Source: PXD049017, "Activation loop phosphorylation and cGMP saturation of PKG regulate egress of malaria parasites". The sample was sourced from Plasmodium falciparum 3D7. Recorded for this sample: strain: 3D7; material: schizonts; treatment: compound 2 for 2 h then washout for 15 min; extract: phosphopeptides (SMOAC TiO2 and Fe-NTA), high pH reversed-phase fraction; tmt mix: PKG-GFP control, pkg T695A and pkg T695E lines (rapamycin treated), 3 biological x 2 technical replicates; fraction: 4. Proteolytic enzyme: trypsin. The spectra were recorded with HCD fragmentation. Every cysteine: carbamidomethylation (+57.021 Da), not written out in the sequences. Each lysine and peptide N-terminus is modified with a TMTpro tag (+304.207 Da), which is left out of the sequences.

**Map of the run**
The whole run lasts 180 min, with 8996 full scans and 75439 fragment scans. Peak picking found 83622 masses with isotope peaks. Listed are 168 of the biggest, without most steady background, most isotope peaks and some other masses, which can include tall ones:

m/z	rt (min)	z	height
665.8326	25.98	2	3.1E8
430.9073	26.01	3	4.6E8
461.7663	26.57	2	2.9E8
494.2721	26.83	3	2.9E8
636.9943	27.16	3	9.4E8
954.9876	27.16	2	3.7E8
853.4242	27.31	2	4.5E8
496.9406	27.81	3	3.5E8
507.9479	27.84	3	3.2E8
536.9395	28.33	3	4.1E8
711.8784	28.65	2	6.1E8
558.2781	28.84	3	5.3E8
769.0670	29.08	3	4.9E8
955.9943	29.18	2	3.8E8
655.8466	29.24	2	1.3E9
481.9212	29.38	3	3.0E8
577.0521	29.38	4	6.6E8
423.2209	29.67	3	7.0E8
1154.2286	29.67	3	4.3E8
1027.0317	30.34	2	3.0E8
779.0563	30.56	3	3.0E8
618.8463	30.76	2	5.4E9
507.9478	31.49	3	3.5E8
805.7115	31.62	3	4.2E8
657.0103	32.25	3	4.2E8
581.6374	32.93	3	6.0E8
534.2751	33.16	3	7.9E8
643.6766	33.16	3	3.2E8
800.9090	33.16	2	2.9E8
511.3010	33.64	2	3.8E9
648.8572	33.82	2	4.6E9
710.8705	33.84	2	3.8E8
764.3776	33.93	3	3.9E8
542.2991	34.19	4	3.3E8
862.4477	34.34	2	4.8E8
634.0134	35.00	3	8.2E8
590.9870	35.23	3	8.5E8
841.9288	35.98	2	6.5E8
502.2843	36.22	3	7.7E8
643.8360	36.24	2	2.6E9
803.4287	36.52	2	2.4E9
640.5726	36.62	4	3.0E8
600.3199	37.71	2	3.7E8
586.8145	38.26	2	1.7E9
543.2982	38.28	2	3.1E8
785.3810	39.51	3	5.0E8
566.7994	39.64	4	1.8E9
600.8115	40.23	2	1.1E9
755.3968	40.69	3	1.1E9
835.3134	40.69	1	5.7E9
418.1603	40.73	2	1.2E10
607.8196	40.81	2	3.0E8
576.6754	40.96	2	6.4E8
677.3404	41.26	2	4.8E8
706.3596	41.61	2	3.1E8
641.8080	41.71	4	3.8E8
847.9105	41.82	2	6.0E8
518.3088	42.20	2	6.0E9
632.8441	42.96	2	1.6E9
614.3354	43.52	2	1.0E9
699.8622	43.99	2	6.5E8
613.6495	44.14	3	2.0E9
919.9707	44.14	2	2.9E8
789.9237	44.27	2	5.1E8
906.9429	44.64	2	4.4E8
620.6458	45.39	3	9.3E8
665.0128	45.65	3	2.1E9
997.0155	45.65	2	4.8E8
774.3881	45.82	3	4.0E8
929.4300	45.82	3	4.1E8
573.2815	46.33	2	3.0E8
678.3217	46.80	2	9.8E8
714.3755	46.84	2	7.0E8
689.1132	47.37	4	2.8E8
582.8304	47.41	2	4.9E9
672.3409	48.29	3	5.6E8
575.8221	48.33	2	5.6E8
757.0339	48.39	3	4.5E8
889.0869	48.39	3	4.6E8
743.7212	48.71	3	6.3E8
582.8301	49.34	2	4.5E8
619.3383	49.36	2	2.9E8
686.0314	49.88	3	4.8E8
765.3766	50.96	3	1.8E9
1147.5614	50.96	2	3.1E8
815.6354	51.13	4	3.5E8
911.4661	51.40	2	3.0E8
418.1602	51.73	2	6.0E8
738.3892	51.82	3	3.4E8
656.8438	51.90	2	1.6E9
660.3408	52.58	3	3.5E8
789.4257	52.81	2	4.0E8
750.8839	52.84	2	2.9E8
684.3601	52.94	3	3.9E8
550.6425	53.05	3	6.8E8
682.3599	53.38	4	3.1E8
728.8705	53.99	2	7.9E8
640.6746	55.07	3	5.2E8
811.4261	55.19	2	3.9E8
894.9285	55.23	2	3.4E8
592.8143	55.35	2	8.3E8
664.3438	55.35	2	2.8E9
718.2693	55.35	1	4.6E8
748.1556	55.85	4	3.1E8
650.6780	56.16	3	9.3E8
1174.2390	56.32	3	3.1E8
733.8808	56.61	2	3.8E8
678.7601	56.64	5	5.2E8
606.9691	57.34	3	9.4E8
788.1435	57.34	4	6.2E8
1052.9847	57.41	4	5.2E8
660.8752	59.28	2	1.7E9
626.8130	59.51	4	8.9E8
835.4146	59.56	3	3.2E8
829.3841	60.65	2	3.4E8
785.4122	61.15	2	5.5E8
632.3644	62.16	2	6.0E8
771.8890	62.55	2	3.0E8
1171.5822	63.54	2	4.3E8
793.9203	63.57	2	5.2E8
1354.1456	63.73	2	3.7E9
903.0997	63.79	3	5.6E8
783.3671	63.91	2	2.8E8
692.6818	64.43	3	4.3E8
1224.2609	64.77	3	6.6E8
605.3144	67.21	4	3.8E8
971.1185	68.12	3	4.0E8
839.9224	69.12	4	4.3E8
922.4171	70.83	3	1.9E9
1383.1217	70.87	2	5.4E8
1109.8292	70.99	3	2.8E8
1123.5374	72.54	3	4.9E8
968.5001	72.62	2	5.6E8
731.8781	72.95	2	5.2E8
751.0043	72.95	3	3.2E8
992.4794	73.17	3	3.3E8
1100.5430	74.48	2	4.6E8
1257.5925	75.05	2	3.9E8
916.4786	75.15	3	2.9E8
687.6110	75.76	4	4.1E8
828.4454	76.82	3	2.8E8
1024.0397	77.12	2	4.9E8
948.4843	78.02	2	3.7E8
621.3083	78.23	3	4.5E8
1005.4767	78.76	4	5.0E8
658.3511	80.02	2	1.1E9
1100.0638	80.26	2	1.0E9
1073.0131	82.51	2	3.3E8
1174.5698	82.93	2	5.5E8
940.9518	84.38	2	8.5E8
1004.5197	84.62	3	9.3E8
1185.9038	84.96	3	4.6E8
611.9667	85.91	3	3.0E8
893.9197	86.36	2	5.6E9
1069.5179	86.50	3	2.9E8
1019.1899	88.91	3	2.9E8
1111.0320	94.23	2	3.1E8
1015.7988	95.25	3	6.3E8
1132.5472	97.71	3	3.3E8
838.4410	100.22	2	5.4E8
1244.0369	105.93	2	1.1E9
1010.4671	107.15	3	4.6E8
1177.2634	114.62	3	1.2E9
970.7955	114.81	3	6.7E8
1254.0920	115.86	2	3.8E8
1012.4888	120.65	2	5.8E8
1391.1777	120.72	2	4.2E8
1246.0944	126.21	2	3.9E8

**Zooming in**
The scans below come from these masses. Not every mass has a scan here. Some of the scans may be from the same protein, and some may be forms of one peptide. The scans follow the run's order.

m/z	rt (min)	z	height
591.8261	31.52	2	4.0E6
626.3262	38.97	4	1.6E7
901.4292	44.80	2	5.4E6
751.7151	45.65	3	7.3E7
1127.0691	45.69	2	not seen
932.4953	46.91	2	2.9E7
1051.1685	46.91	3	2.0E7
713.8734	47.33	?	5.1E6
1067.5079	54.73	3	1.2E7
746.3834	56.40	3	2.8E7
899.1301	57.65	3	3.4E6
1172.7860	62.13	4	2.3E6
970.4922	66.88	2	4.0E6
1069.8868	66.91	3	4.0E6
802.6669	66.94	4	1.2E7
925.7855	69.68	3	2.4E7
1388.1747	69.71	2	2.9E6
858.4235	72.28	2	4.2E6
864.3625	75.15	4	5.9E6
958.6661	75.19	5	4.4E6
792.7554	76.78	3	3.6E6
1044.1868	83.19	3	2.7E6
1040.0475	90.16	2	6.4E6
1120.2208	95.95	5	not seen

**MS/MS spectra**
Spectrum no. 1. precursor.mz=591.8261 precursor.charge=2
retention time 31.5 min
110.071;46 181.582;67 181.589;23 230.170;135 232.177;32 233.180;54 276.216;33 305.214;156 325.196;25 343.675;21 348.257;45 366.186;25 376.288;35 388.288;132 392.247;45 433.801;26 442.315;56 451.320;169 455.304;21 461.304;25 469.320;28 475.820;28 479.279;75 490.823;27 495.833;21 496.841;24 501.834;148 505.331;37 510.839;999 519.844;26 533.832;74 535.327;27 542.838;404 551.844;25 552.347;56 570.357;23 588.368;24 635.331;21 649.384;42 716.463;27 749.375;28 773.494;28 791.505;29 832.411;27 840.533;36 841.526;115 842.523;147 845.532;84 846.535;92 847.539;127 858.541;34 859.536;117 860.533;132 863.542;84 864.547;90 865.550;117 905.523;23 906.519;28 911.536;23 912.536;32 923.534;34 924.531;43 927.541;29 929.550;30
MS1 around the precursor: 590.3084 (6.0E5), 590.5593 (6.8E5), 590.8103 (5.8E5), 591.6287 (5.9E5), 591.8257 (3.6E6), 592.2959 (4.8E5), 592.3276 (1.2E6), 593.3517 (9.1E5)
Candidate peptides: unassigned

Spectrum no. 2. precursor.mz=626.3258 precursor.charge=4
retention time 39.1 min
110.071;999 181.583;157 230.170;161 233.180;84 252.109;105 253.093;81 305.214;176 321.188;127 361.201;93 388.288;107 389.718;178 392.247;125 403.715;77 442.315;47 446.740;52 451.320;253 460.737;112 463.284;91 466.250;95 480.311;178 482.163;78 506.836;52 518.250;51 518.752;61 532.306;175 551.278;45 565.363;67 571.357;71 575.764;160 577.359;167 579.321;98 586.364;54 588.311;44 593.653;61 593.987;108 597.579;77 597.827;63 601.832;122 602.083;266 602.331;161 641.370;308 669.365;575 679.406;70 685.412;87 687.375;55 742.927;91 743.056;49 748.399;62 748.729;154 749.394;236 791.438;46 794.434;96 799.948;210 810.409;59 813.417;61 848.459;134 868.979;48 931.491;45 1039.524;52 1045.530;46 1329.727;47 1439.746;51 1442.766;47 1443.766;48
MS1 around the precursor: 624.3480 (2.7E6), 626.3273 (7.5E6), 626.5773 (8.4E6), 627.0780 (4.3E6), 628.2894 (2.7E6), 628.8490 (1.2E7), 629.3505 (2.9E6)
Candidate peptides:
  SAS[Phospho]HHNDDLEEKK (confidence 99%)
Fragment assignments:
110.071,H immonium
252.109,int. HN
305.214,intact tag
392.247,b1+
403.715,b5-H3PO4++
442.315,y2++
451.320,y1+
460.737,b6-H3PO4++
463.284,b2+
482.163,int. HNDD
506.836,y3++
518.250,b7-H3PO4++
518.752,b7-H3PO4++ iso1
532.306,b3-H3PO4+
571.357,y4++
575.764,b8-H3PO4++
579.321,y9+++
601.832,prec-H3PO4++++
602.083,prec-H3PO4++++ iso1
602.331,prec-H3PO4++++ iso2
669.365,b4-H3PO4+
685.412,y6++
742.927,y7++
791.438,y8-NH3++
799.948,y8++

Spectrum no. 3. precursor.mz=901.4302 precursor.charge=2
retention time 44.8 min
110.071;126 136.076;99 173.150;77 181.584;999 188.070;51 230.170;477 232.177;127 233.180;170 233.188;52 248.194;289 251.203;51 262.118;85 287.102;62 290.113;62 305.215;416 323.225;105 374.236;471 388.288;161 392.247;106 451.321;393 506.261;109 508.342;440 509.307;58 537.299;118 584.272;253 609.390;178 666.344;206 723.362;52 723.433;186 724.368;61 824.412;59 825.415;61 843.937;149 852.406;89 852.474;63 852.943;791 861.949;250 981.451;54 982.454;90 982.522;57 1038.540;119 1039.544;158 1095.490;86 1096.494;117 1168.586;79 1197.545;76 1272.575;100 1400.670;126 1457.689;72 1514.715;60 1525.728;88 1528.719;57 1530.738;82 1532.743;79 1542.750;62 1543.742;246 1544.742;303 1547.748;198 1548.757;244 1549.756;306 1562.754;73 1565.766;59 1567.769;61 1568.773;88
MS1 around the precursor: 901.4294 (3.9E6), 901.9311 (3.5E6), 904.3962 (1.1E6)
Candidate peptides:
  S[Phospho]YEGEENTGK (confidence 99%)
Fragment assignments:
136.076,Y immonium
305.215,intact tag
451.321,y1+
508.342,y2+
537.299,b2-H3PO4+
609.390,y3+
666.344,b3-H3PO4+
723.362,b4-H3PO4+
723.433,y4+
852.406,b5-H3PO4+
852.474,y5+
981.451,b6-H3PO4+
1038.540,y7+
1095.490,b7-H3PO4+
1096.494,b7-H3PO4+ iso1

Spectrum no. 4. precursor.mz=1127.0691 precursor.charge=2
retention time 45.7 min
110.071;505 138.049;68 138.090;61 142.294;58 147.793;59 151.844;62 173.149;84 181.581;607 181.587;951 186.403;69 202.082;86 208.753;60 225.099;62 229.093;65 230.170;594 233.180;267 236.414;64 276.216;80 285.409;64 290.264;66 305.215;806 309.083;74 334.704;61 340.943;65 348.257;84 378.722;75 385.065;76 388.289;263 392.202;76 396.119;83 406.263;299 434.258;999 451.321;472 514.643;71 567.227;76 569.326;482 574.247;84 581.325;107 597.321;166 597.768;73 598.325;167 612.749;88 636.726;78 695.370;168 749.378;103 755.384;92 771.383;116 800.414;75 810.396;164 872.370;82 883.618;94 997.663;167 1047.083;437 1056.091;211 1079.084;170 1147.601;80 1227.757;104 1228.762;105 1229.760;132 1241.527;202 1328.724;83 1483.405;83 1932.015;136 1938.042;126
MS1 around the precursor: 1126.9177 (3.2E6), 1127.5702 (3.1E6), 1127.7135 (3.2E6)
Candidate peptides:
  EYM[Oxidation]S[Phospho]DTENKK (confidence 98%)
Fragment assignments:
305.215,intact tag
406.263,a1+
434.258,b1+
451.321,y1+
569.326,a2+
597.321,b2+
883.618,y2+
997.663,y3+
1227.757,y5+
1228.762,y5+ iso1
1229.760,y5+ iso2

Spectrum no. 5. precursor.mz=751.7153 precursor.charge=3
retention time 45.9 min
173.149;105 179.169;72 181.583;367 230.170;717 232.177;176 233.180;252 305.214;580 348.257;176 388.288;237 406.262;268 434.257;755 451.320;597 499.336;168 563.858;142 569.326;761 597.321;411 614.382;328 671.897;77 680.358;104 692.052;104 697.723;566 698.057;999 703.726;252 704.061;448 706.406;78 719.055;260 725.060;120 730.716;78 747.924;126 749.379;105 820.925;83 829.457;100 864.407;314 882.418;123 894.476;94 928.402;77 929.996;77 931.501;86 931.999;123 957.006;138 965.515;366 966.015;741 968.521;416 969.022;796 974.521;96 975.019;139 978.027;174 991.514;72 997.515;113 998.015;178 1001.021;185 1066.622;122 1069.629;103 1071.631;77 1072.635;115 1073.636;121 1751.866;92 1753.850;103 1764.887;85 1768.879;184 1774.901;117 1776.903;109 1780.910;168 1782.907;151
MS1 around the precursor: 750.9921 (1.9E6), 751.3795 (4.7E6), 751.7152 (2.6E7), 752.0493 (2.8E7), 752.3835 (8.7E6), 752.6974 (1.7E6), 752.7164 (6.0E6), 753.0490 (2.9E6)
Same neutral mass as scan 4, at another charge and at about the same time. The peaks in common include scan 4's b1+, b2+ and y1+.
Candidate peptides:
  EYM[Oxidation]S[Phospho]DTENKK (confidence 99%)
Fragment assignments:
305.214,intact tag
406.262,a1+
434.257,b1+
451.320,y1+
499.336,y3++
563.858,y4++
569.326,a2+
597.321,b2+
614.382,y5++
671.897,y6++
680.358,b3-CH4SO+
706.406,y7-H3PO4++
719.055,prec-H3PO4+++
928.402,b5-H3PO4+

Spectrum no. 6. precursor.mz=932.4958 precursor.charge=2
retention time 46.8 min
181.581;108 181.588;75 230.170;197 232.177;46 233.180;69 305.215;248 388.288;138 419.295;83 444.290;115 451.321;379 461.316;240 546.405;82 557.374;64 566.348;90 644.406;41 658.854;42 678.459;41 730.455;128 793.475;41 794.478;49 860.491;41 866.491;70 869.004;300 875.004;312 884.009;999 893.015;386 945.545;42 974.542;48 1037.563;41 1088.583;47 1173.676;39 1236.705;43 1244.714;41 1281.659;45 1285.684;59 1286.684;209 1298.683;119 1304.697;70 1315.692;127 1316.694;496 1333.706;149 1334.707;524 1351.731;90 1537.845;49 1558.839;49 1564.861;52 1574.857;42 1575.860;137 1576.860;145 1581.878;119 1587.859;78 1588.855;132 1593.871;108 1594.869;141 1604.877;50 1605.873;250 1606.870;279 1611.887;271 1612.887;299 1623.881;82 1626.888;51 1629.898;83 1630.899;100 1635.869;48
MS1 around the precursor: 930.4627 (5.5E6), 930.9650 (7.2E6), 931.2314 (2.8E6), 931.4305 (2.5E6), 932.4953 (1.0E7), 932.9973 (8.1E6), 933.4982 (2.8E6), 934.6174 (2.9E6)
Candidate peptides:
  RISS[Phospho]NENLDK (confidence 80%)
  RIS[Phospho]SNENLDK (confidence 10%)
The peaks do not settle the modification site.
Fragment assignments under the best match:
305.215,intact tag
451.321,y1+
461.316,b1+
546.405,a2+
557.374,b2-NH3+
566.348,y2+
644.406,b3-NH3+
730.455,b4-H3PO4+
793.475,y4+
1315.692,b9-H3PO4+

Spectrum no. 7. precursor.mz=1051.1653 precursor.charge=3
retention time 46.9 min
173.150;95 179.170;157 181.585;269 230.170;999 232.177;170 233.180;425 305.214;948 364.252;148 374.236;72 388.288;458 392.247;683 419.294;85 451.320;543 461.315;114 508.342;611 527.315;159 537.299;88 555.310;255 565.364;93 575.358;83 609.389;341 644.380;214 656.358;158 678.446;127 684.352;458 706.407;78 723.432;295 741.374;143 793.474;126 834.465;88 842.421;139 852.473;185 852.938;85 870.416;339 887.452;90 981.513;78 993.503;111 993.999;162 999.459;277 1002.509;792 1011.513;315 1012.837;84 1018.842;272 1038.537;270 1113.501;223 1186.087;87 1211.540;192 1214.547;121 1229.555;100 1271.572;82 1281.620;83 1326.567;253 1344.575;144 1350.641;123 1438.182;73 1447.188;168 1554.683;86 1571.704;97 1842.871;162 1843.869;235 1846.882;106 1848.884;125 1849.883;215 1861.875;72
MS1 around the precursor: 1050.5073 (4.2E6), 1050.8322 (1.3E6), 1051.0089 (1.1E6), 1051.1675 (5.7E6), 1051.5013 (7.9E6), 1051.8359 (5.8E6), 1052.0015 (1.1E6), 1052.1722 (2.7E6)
Relative to scan 3, the neutral mass is about 1349.63 Da heavier. Shared peaks include that scan's y1+, y2+, y3+, y4+, y5+ and y7+.
Candidate peptides:
  SYEGEENTGKS[Phospho]NEGEENTGK (confidence 99%)
Fragment assignments:
305.214,intact tag
364.252,a1+
392.247,b1+
451.320,y1+
508.342,y2+
527.315,a2+
537.299,b2-H2O+
555.310,b2+
609.389,y3+
656.358,a3+
684.352,b3+
706.407,y4-NH3+
723.432,y4+
741.374,b4+
834.465,y5-H2O+
842.421,a5+
852.473,y5+
870.416,b5+
981.513,y6+
999.459,b6+
1038.537,y7+
1113.501,b7+
1214.547,b8+
1271.572,b9+
1281.620,y9+
1350.641,y10-H3PO4+

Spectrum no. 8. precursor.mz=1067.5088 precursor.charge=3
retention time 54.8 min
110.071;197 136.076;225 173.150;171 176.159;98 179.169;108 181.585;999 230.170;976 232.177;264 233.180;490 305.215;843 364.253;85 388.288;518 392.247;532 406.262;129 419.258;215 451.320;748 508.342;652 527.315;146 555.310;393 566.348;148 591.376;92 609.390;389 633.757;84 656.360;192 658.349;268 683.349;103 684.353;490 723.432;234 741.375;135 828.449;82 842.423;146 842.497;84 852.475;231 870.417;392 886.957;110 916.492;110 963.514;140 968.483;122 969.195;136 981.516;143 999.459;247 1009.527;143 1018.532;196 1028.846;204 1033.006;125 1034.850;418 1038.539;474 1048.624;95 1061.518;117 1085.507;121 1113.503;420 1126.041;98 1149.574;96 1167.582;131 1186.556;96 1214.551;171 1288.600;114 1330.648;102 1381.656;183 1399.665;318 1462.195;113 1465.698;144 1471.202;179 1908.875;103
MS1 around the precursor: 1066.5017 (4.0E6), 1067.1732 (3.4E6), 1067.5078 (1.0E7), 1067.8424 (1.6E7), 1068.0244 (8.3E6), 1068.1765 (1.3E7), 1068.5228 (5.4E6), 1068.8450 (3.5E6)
Against scan 3, the neutral mass is about 1398.66 Da heavier. The peaks in common include scan 3's y1+, y2+, y3+, y4+, y5+ and y7+.
Candidate peptides:
  SYEGEENTGKS[Phospho]YEGEENTGK (confidence 99%)
Fragment assignments:
136.076,Y immonium
305.215,intact tag
364.253,a1+
392.247,b1+
451.320,y1+
508.342,y2+
527.315,a2+
555.310,b2+
591.376,y3-H2O+
609.390,y3+
656.360,a3+
684.353,b3+
723.432,y4+
741.375,b4+
842.423,a5+
852.475,y5+
870.417,b5+
886.957,b11-H3PO4++
916.492,y11-H3PO4++
963.514,y6-H2O+
968.483,b12-H3PO4++
981.516,y6+
999.459,b6+
1033.006,b13-H3PO4++
1034.850,prec-H3PO4+++
1038.539,y7+
1085.507,a7+
1113.503,b7+
1126.041,b15-H3PO4++
1149.574,y8-H2O+
1167.582,y8+
1186.556,a8+
1214.551,b8+
1330.648,y9+
1399.665,y10-H3PO4+

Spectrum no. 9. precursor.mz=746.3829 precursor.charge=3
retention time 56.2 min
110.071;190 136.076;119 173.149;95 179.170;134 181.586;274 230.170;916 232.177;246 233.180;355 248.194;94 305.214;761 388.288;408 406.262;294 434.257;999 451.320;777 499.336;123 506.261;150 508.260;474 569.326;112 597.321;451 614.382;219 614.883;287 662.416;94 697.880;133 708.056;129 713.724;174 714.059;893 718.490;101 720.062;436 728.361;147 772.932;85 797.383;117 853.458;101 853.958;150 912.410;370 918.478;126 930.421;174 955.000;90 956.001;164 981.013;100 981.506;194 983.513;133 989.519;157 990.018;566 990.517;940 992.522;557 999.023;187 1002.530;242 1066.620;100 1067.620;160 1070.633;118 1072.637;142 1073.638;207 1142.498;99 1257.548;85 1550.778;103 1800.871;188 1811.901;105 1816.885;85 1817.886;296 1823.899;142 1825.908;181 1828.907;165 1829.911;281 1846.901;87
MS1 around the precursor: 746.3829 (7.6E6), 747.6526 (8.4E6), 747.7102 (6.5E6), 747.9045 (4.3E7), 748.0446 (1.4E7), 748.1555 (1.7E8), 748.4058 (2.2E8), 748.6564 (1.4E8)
Compared with scan 4, the neutral mass is about 16.00 Da lighter. The peaks in common include that scan's b1+, b2+ and y1+.
Candidate peptides:
  EYMS[Phospho]DTENKK (confidence 90%)
  EYMSDT[Phospho]ENKK (confidence 10%)
The peaks do not settle the modification site.
Fragment assignments under the best match:
136.076,Y immonium
305.214,intact tag
406.262,a1+
434.257,b1+
451.320,y1+
499.336,y3++
569.326,a2+
597.321,b2+
614.382,y5++
614.883,y5++ iso1
713.724,prec-H3PO4+++
728.361,b3+
797.383,b4-H3PO4+
853.458,y9-H3PO4++
853.958,y9-H3PO4++ iso1
912.410,b5-H3PO4+
1142.498,b7-H3PO4+

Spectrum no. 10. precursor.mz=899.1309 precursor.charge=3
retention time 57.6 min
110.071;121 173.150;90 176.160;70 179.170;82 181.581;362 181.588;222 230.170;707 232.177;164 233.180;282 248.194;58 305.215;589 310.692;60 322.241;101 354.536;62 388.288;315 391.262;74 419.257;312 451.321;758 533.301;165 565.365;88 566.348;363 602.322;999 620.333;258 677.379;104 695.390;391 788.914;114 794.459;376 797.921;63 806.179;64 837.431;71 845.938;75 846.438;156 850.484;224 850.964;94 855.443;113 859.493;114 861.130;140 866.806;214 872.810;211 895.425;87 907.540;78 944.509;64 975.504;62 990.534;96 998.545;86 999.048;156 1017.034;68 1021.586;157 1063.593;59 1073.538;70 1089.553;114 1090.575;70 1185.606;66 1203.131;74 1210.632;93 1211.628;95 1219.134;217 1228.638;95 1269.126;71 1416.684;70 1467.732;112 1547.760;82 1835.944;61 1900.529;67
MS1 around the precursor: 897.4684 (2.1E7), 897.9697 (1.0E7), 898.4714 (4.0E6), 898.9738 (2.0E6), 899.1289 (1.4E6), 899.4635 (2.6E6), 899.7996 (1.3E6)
Candidate peptides:
  NNS[Phospho]PKSENDNIVEDK (confidence 60%)
  NNSPKS[Phospho]ENDNIVEDK (confidence 35%)
The peaks do not settle the modification site.
Fragment assignments under the best match:
305.215,intact tag
391.262,a1+
419.257,b1+
451.321,y1+
533.301,b2+
566.348,y2+
602.322,b3-H3PO4+
677.379,y3-H2O+
695.390,y3+
788.914,b9-H3PO4++
794.459,y4+
845.938,b10-H3PO4++
907.540,y5+
975.504,int. PKSEND
998.545,y12++
999.048,y12++ iso1
1021.586,y6+
1073.538,y13-NH3++

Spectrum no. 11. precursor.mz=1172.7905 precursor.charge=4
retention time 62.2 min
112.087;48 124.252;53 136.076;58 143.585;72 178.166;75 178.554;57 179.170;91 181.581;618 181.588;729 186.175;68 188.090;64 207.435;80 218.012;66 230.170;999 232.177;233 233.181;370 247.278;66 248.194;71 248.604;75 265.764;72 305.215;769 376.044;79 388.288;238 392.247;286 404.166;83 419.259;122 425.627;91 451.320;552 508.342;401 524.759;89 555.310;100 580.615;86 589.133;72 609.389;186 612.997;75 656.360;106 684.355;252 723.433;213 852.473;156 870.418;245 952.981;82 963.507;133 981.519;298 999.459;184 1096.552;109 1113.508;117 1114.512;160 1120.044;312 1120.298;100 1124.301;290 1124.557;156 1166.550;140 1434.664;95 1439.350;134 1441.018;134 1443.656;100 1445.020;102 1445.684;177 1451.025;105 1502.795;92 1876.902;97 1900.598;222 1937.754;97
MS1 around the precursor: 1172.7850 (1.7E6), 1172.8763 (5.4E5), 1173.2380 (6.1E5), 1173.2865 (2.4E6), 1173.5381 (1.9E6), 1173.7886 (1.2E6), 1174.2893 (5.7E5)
Candidate peptides:
  SYEGEENTGKSNEGEENT[Phospho]GKS[Phospho]YEDEENTGK (confidence 25%)
  SYEGEENTGKSNEGEENTGKS[Phospho]Y[Phospho]EDEENTGK (confidence 15%)
  SYEGEENTGKS[Phospho]NEGEENTGKS[Phospho]YEDEENTGK (confidence 10%)
  SYEGEENTGKSNEGEENT[Phospho]GKSY[Phospho]EDEENTGK (confidence 10%)
  anything else (confidence 40%)
The peaks do not settle the modification site.
Fragment assignments under the best match:
136.076,Y immonium
305.215,intact tag
392.247,b1+
451.320,y1+
508.342,y2+
555.310,b2+
609.389,y3+
656.360,a3+
684.355,b3+
723.433,y4+
852.473,y5+
870.418,b5+
952.981,b12++
963.507,y6-H2O+
981.519,y6+
999.459,b6+
1096.552,y7+
1113.508,b7+
1114.512,b7+ iso1
1166.550,b16-NH3++

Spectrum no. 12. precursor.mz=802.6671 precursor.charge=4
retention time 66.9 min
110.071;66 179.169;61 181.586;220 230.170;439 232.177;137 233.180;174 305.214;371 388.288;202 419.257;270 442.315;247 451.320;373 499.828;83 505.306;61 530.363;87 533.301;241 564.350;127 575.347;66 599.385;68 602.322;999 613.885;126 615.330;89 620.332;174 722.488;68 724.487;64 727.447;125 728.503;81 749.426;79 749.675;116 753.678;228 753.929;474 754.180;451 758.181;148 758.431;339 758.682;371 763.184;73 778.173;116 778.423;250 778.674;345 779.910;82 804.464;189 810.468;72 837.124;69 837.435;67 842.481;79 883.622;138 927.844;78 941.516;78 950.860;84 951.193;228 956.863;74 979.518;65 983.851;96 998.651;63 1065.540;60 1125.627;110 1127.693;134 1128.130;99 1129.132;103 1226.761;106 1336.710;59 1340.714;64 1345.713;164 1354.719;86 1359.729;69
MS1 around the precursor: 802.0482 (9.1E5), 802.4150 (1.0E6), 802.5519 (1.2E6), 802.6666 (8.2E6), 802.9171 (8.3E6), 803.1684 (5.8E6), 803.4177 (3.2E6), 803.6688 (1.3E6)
Candidate peptides:
  NNS[Phospho]PKS[Phospho]ENDNIVEDKK (confidence 99%)
Fragment assignments:
305.214,intact tag
419.257,b1+
442.315,y2++
451.320,y1+
499.828,y3++
505.306,a2+
533.301,b2+
564.350,y4++
602.322,b3-H3PO4+
613.885,y5++
615.330,b5++
727.447,y7++
778.173,prec-H3PO4++++
778.423,prec-H3PO4++++ iso1
778.674,prec-H3PO4++++ iso2
883.622,y2+
998.651,y3+
1127.693,y4+
1226.761,y5+

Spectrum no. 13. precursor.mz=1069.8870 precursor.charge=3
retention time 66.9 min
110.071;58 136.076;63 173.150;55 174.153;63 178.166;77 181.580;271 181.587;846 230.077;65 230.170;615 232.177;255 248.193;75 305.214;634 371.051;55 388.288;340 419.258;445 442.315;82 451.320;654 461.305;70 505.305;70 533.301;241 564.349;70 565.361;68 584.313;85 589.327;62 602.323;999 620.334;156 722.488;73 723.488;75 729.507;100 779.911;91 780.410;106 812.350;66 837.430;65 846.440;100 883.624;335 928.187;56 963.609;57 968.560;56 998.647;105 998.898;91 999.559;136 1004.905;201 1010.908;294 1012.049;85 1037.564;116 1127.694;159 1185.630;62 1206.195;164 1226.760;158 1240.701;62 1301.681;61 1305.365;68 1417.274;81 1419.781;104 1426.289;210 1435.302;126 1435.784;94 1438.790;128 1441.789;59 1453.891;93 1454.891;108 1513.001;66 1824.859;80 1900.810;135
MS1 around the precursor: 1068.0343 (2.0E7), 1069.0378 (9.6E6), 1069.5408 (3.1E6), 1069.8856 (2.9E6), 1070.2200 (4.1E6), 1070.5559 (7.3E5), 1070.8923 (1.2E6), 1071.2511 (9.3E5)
The same neutral mass as scan 12, in a different charge state and at about the same time. Shared peaks include scan 12's b2+, y1+, y2+, y2++, y3+, y4+, y4++ and y5+.
Candidate peptides:
  NNS[Phospho]PKS[Phospho]ENDNIVEDKK (confidence 99%)
Fragment assignments:
305.214,intact tag
419.258,b1+
442.315,y2++
451.320,y1+
505.305,a2+
533.301,b2+
564.349,y4++
602.323,b3-H3PO4+
883.624,y2+
998.647,y3+
1127.694,y4+
1226.760,y5+
1453.891,y7+
1454.891,y7+ iso1

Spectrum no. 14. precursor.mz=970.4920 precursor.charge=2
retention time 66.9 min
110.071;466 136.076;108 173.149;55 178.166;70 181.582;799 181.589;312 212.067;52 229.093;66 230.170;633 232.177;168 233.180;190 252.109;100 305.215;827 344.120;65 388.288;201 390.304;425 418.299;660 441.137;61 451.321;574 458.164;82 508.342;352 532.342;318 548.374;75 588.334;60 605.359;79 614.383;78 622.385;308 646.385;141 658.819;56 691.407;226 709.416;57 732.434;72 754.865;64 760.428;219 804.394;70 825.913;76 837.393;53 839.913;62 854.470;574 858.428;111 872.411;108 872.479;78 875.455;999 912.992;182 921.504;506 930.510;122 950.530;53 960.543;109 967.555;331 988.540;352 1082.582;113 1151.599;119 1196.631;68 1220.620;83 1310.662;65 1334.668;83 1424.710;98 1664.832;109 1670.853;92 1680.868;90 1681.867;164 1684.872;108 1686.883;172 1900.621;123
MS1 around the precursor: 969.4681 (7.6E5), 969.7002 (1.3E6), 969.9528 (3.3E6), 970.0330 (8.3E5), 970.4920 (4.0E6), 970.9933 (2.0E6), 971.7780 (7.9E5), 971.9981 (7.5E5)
Candidate peptides:
  INNNDIYS[Phospho]NGK (confidence 99%)
Fragment assignments:
136.076,Y immonium
229.093,int. NN
305.215,intact tag
344.120,int. NND
390.304,a1+
418.299,b1+
451.321,y1+
458.164,int. NNND
508.342,y2+
532.342,b2+
605.359,y3-NH3+
622.385,y3+
646.385,b3+
691.407,y4-H3PO4+
732.434,a4+
760.428,b4+
854.470,y5-H3PO4+
858.428,b5-NH3+
875.455,b5+
921.504,prec-H3PO4++
960.543,a6+
967.555,y6-H3PO4+
988.540,b6+
1082.582,y7-H3PO4+
1151.599,b7+
1196.631,y8-H3PO4+
1220.620,b8-H3PO4+
1310.662,y9-H3PO4+
1334.668,b9-H3PO4+
1424.710,y10-H3PO4+

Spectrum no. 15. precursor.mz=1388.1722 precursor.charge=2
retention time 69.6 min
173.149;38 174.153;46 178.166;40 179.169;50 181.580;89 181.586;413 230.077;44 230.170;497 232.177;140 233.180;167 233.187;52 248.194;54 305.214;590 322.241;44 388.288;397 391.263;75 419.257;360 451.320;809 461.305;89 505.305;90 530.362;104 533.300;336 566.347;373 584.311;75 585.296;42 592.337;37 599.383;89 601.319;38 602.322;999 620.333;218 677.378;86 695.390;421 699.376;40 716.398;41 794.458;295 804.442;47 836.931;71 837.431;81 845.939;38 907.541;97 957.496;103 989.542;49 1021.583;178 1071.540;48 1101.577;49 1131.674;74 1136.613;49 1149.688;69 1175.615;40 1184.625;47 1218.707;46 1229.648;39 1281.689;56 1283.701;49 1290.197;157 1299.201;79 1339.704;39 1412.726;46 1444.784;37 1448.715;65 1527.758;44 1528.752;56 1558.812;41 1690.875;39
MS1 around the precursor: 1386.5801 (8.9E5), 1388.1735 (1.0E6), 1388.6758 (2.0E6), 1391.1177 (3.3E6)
Compared with scan 13, this peptide measures about 432.31 Da lighter. Shared peaks include that scan's b1+, b2+ and y1+. Moved by the same mass: that scan's y3+ to 566.347 (y2+ here), y4+ to 695.390 (y3+ here), y5+ to 794.458 (y4+ here), y7+ to 1021.583 (y6+ here).
Candidate peptides:
  NNS[Phospho]PKS[Phospho]ENDNIVEDK (confidence 99%)
Fragment assignments:
230.077,int. ND
305.214,intact tag
391.263,a1+
419.257,b1+
451.320,y1+
505.305,a2+
530.362,int. PK
533.300,b2+
566.347,y2+
602.322,b3-H3PO4+
677.378,y3-H2O+
695.390,y3+
699.376,b4-H3PO4+
794.458,y4+
907.541,y5+
989.542,y12-H3PO4++
1021.583,y6+
1131.674,b5-H3PO4+
1136.613,y7+
1229.648,b5+
1448.715,y10-H3PO4+

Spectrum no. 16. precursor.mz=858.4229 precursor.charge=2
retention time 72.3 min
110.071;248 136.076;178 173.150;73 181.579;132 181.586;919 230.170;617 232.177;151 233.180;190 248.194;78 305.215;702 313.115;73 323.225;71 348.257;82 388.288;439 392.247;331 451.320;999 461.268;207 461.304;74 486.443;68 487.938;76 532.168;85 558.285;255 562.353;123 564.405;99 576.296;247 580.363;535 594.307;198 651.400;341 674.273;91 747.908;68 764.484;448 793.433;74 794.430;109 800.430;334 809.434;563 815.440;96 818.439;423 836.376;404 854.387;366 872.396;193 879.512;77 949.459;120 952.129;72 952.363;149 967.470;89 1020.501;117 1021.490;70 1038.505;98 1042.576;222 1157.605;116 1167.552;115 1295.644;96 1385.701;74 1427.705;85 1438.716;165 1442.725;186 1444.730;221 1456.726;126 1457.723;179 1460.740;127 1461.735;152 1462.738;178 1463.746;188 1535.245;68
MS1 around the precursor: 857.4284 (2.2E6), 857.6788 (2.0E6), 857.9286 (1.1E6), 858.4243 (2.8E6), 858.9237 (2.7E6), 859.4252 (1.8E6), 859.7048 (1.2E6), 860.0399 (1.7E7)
Candidate peptides:
  SS[Phospho]DYDLAEK (confidence 98%)
Fragment assignments:
136.076,Y immonium
305.215,intact tag
392.247,b1+
451.320,y1+
461.268,b2-H3PO4+
562.353,y2-H2O+
576.296,b3-H3PO4+
580.363,y2+
651.400,y3+
674.273,b3+
764.484,y4+
809.434,prec-H3PO4++
854.387,b5-H3PO4+
879.512,y5+
952.363,b5+
967.470,b6-H3PO4+
1038.505,b7-H3PO4+
1042.576,y6+
1157.605,y7+
1167.552,b8-H3PO4+

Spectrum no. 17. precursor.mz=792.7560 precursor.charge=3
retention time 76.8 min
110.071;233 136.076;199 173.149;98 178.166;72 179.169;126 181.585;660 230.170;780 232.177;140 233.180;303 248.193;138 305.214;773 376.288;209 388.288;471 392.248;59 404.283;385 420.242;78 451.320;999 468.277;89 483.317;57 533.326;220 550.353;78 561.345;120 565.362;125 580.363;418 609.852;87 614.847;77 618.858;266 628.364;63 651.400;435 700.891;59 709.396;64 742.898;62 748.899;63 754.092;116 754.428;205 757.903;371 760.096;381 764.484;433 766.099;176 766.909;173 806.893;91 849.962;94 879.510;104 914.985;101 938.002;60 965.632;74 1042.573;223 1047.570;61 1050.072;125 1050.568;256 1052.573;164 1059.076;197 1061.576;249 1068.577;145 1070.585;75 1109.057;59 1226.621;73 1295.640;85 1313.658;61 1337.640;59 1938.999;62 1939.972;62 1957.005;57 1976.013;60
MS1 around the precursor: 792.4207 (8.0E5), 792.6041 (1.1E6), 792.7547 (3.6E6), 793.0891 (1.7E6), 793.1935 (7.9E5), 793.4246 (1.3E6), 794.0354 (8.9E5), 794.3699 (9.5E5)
Relative to scan 16, the neutral mass is about 660.41 Da heavier. The peaks in common include that scan's y1+, y2+, y3+, y4+, y5+ and y6+.
Candidate peptides:
  VEKSS[Phospho]DYDLAEK (confidence 75%)
  VEKS[Phospho]SDYDLAEK (confidence 20%)
The peaks do not settle the modification site.
Fragment assignments under the best match:
136.076,Y immonium
305.214,intact tag
376.288,a1+
404.283,b1+
451.320,y1+
483.317,b3++
533.326,b2+
561.345,b5-H3PO4++
580.363,y2+
618.858,b6-H3PO4++
651.400,y3+
757.903,b8-H3PO4++
760.096,prec-H3PO4+++
764.484,y4+
806.893,b8++
849.962,b10-H3PO4++
879.510,y5+
938.002,y11-H3PO4++
965.632,b3+
1042.573,y6+
1226.621,y8-H3PO4+
1313.658,y9-H3PO4+

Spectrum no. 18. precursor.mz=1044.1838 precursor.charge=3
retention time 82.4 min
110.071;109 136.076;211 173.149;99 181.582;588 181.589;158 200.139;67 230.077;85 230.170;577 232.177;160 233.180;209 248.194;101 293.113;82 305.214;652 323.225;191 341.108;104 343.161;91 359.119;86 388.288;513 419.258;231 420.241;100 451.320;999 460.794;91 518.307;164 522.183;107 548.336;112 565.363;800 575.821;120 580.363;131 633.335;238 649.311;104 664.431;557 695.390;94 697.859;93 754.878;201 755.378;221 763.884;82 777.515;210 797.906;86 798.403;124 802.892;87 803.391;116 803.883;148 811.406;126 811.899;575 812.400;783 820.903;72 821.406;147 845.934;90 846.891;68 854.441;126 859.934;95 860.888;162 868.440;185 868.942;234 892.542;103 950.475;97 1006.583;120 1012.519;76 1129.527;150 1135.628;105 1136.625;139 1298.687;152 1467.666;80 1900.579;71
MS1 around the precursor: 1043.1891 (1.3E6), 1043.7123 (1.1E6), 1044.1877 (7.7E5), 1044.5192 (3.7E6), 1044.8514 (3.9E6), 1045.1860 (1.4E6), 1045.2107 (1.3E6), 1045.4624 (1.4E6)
Candidate peptides:
  NKS[Phospho]DDDQNNIYENDIVNK (confidence 99%)
Fragment assignments:
136.076,Y immonium
305.214,intact tag
343.161,int. NDI
359.119,int. DDQ
419.258,b1+
451.320,y1+
460.794,b3-H3PO4++
518.307,b4-H3PO4++
522.183,int. YEND
548.336,y2-NH3+
565.363,y2+
575.821,b5-H3PO4++
633.335,b6-H3PO4++
664.431,y3+
777.515,y4+
811.406,b9-H3PO4++
892.542,y5+
1006.583,y6+
1135.628,y7+
1136.625,y7+ iso1
1298.687,y8+

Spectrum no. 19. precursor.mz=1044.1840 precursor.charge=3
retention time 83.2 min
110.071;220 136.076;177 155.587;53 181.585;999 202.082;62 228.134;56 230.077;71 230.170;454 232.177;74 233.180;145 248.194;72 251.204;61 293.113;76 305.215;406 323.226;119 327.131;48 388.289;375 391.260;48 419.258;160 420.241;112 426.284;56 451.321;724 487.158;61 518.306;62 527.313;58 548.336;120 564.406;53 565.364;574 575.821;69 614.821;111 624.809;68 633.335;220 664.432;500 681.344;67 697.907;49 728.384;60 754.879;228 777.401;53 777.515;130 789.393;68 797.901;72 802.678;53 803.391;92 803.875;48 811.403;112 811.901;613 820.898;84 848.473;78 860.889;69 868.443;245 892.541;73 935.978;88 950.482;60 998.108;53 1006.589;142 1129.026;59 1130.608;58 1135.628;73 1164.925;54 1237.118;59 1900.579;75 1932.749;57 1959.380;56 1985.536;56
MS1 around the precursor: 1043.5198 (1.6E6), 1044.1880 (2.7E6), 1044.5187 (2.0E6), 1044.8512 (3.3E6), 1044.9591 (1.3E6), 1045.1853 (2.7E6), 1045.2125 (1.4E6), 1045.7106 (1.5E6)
The same precursor as scan 18. The peaks in common include scan 18's b1+, y1+, y2+, y3+, y4+, y5+, y6+ and y7+.
Candidate peptides:
  NKS[Phospho]DDDQNNIYENDIVNK (confidence 99%)
Fragment assignments:
136.076,Y immonium
305.215,intact tag
391.260,a1+
419.258,b1+
426.284,b2++
451.321,y1+
518.306,b4-H3PO4++
548.336,y2-NH3+
565.364,y2+
575.821,b5-H3PO4++
624.809,b5++
633.335,b6-H3PO4++
664.432,y3+
777.515,y4+
811.403,b9-H3PO4++
892.541,y5+
1006.589,y6+
1135.628,y7+

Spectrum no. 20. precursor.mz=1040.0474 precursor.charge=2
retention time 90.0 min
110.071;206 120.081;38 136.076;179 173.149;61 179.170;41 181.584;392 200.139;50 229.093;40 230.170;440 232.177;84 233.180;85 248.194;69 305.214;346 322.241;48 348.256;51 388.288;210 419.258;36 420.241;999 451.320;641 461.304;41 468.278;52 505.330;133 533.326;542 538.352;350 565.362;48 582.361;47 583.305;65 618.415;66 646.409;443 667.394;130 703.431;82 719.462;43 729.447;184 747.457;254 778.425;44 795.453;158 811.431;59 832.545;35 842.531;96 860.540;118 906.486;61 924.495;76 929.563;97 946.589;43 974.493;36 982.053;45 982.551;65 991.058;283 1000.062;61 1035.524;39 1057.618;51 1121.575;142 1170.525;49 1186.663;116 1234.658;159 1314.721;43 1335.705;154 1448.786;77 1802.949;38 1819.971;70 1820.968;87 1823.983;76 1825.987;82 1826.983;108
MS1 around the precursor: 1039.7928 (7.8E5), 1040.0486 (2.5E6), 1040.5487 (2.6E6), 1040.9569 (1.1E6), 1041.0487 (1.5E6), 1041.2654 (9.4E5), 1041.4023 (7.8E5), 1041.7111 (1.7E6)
Candidate peptides:
  DILTLS[Phospho]QEQESK (confidence 99%)
Fragment assignments:
305.214,intact tag
420.241,b1+
451.320,y1+
505.330,a2+
533.326,b2+
538.352,y2+
618.415,a3+
646.409,b3+
667.394,y3+
719.462,a4+
729.447,b4-H2O+
747.457,b4+
778.425,y4-NH3+
795.453,y4+
832.545,a5+
842.531,b5-H2O+
860.540,b5+
906.486,y5-H2O+
924.495,y5+
929.563,b6-H3PO4+
991.058,prec-H3PO4++
1035.524,y6-NH3+
1057.618,b7-H3PO4+
1121.575,y7-H3PO4+
1186.663,b8-H3PO4+
1234.658,y8-H3PO4+
1314.721,b9-H3PO4+
1335.705,y9-H3PO4+
1448.786,y10-H3PO4+

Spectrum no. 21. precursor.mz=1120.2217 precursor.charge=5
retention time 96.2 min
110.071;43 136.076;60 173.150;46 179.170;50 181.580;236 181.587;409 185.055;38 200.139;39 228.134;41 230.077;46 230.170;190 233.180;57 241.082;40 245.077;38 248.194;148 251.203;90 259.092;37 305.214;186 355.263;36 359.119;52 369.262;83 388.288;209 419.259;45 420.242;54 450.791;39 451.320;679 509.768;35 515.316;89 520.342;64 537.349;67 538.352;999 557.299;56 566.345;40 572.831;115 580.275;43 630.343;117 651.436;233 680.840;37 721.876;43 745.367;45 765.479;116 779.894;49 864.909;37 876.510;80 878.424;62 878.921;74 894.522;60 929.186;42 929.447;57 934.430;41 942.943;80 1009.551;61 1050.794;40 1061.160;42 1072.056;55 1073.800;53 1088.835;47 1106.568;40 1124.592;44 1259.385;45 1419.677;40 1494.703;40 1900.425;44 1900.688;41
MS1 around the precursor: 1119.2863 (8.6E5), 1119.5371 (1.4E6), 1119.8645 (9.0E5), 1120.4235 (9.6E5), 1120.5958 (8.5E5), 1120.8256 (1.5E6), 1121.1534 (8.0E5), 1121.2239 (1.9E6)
Candidate peptides: unidentified

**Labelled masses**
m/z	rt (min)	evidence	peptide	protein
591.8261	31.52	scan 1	not assigned	-
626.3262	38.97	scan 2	SAS[Phospho]HHNDDLEEKK	Pinin/SDK/MemA domain-containing protein, putative (Q8IEG8)
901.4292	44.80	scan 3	S[Phospho]YEGEENTGK	Pinin/SDK/MemA domain-containing protein, putative (Q8IEG8)
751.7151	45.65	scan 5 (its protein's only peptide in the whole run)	EYM[Oxidation]S[Phospho]DTENKK	F-box domain-containing protein (C6KT37) (rests on one peptide)
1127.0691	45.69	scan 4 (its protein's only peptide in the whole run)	EYM[Oxidation]S[Phospho]DTENKK	F-box domain-containing protein (C6KT37) (rests on one peptide)
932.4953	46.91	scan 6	RISS[Phospho]NENLDK (site uncertain)	Pinin/SDK/MemA domain-containing protein, putative (Q8IEG8)
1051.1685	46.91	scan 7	SYEGEENTGKS[Phospho]NEGEENTGK	Pinin/SDK/MemA domain-containing protein, putative (Q8IEG8)
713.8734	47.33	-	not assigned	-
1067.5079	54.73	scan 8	SYEGEENTGKS[Phospho]YEGEENTGK	Pinin/SDK/MemA domain-containing protein, putative (Q8IEG8)
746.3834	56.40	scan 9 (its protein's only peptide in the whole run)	EYMS[Phospho]DTENKK (site uncertain)	F-box domain-containing protein (C6KT37) (rests on one peptide)
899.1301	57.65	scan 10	NNS[Phospho]PKSENDNIVEDK (site uncertain)	Pinin/SDK/MemA domain-containing protein, putative (Q8IEG8)
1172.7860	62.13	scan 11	SYEGEENTGKSNEGEENT[Phospho]GKS[Phospho]YEDEENTGK (only a guess)	Pinin/SDK/MemA domain-containing protein, putative (Q8IEG8), if the peptide is right
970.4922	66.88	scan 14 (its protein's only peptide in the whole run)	INNNDIYS[Phospho]NGK	Trafficking protein particle complex subunit 6A, putative (C6KT27) (rests on one peptide)
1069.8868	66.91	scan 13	NNS[Phospho]PKS[Phospho]ENDNIVEDKK	Pinin/SDK/MemA domain-containing protein, putative (Q8IEG8)
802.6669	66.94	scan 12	NNS[Phospho]PKS[Phospho]ENDNIVEDKK	Pinin/SDK/MemA domain-containing protein, putative (Q8IEG8)
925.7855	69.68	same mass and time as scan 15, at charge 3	NNS[Phospho]PKS[Phospho]ENDNIVEDK	Pinin/SDK/MemA domain-containing protein, putative (Q8IEG8)
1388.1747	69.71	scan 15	NNS[Phospho]PKS[Phospho]ENDNIVEDK	Pinin/SDK/MemA domain-containing protein, putative (Q8IEG8)
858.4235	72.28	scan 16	SS[Phospho]DYDLAEK	phosphoenolpyruvate carboxykinase (ATP) (Q8IDR1)
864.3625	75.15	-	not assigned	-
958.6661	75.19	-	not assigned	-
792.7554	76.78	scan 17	VEKSS[Phospho]DYDLAEK (site uncertain)	phosphoenolpyruvate carboxykinase (ATP) (Q8IDR1)
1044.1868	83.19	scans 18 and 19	NKS[Phospho]DDDQNNIYENDIVNK	Pinin/SDK/MemA domain-containing protein, putative (Q8IEG8)
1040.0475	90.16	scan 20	DILTLS[Phospho]QEQESK	phosphoenolpyruvate carboxykinase (ATP) (Q8IDR1)
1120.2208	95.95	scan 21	not assigned	-

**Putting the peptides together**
- Scans 2, 3, 6, 7, 8, 10, 12, 13, 15, 18 and 19: 8 peptides of Pinin/SDK/MemA domain-containing protein, putative (PF3D7_1314700, Q8IEG8). These scans cover residues 55-64, 256-286, 317-332, 457-476 and 487-506 of its 554 residues. Scan 11 may belong here too.
- Scans 16, 17 and 20: 3 peptides of phosphoenolpyruvate carboxykinase (ATP) (PF3D7_1342800, Q8IDR1). These scans cover residues 2-13 and 43-54 of its 583 residues.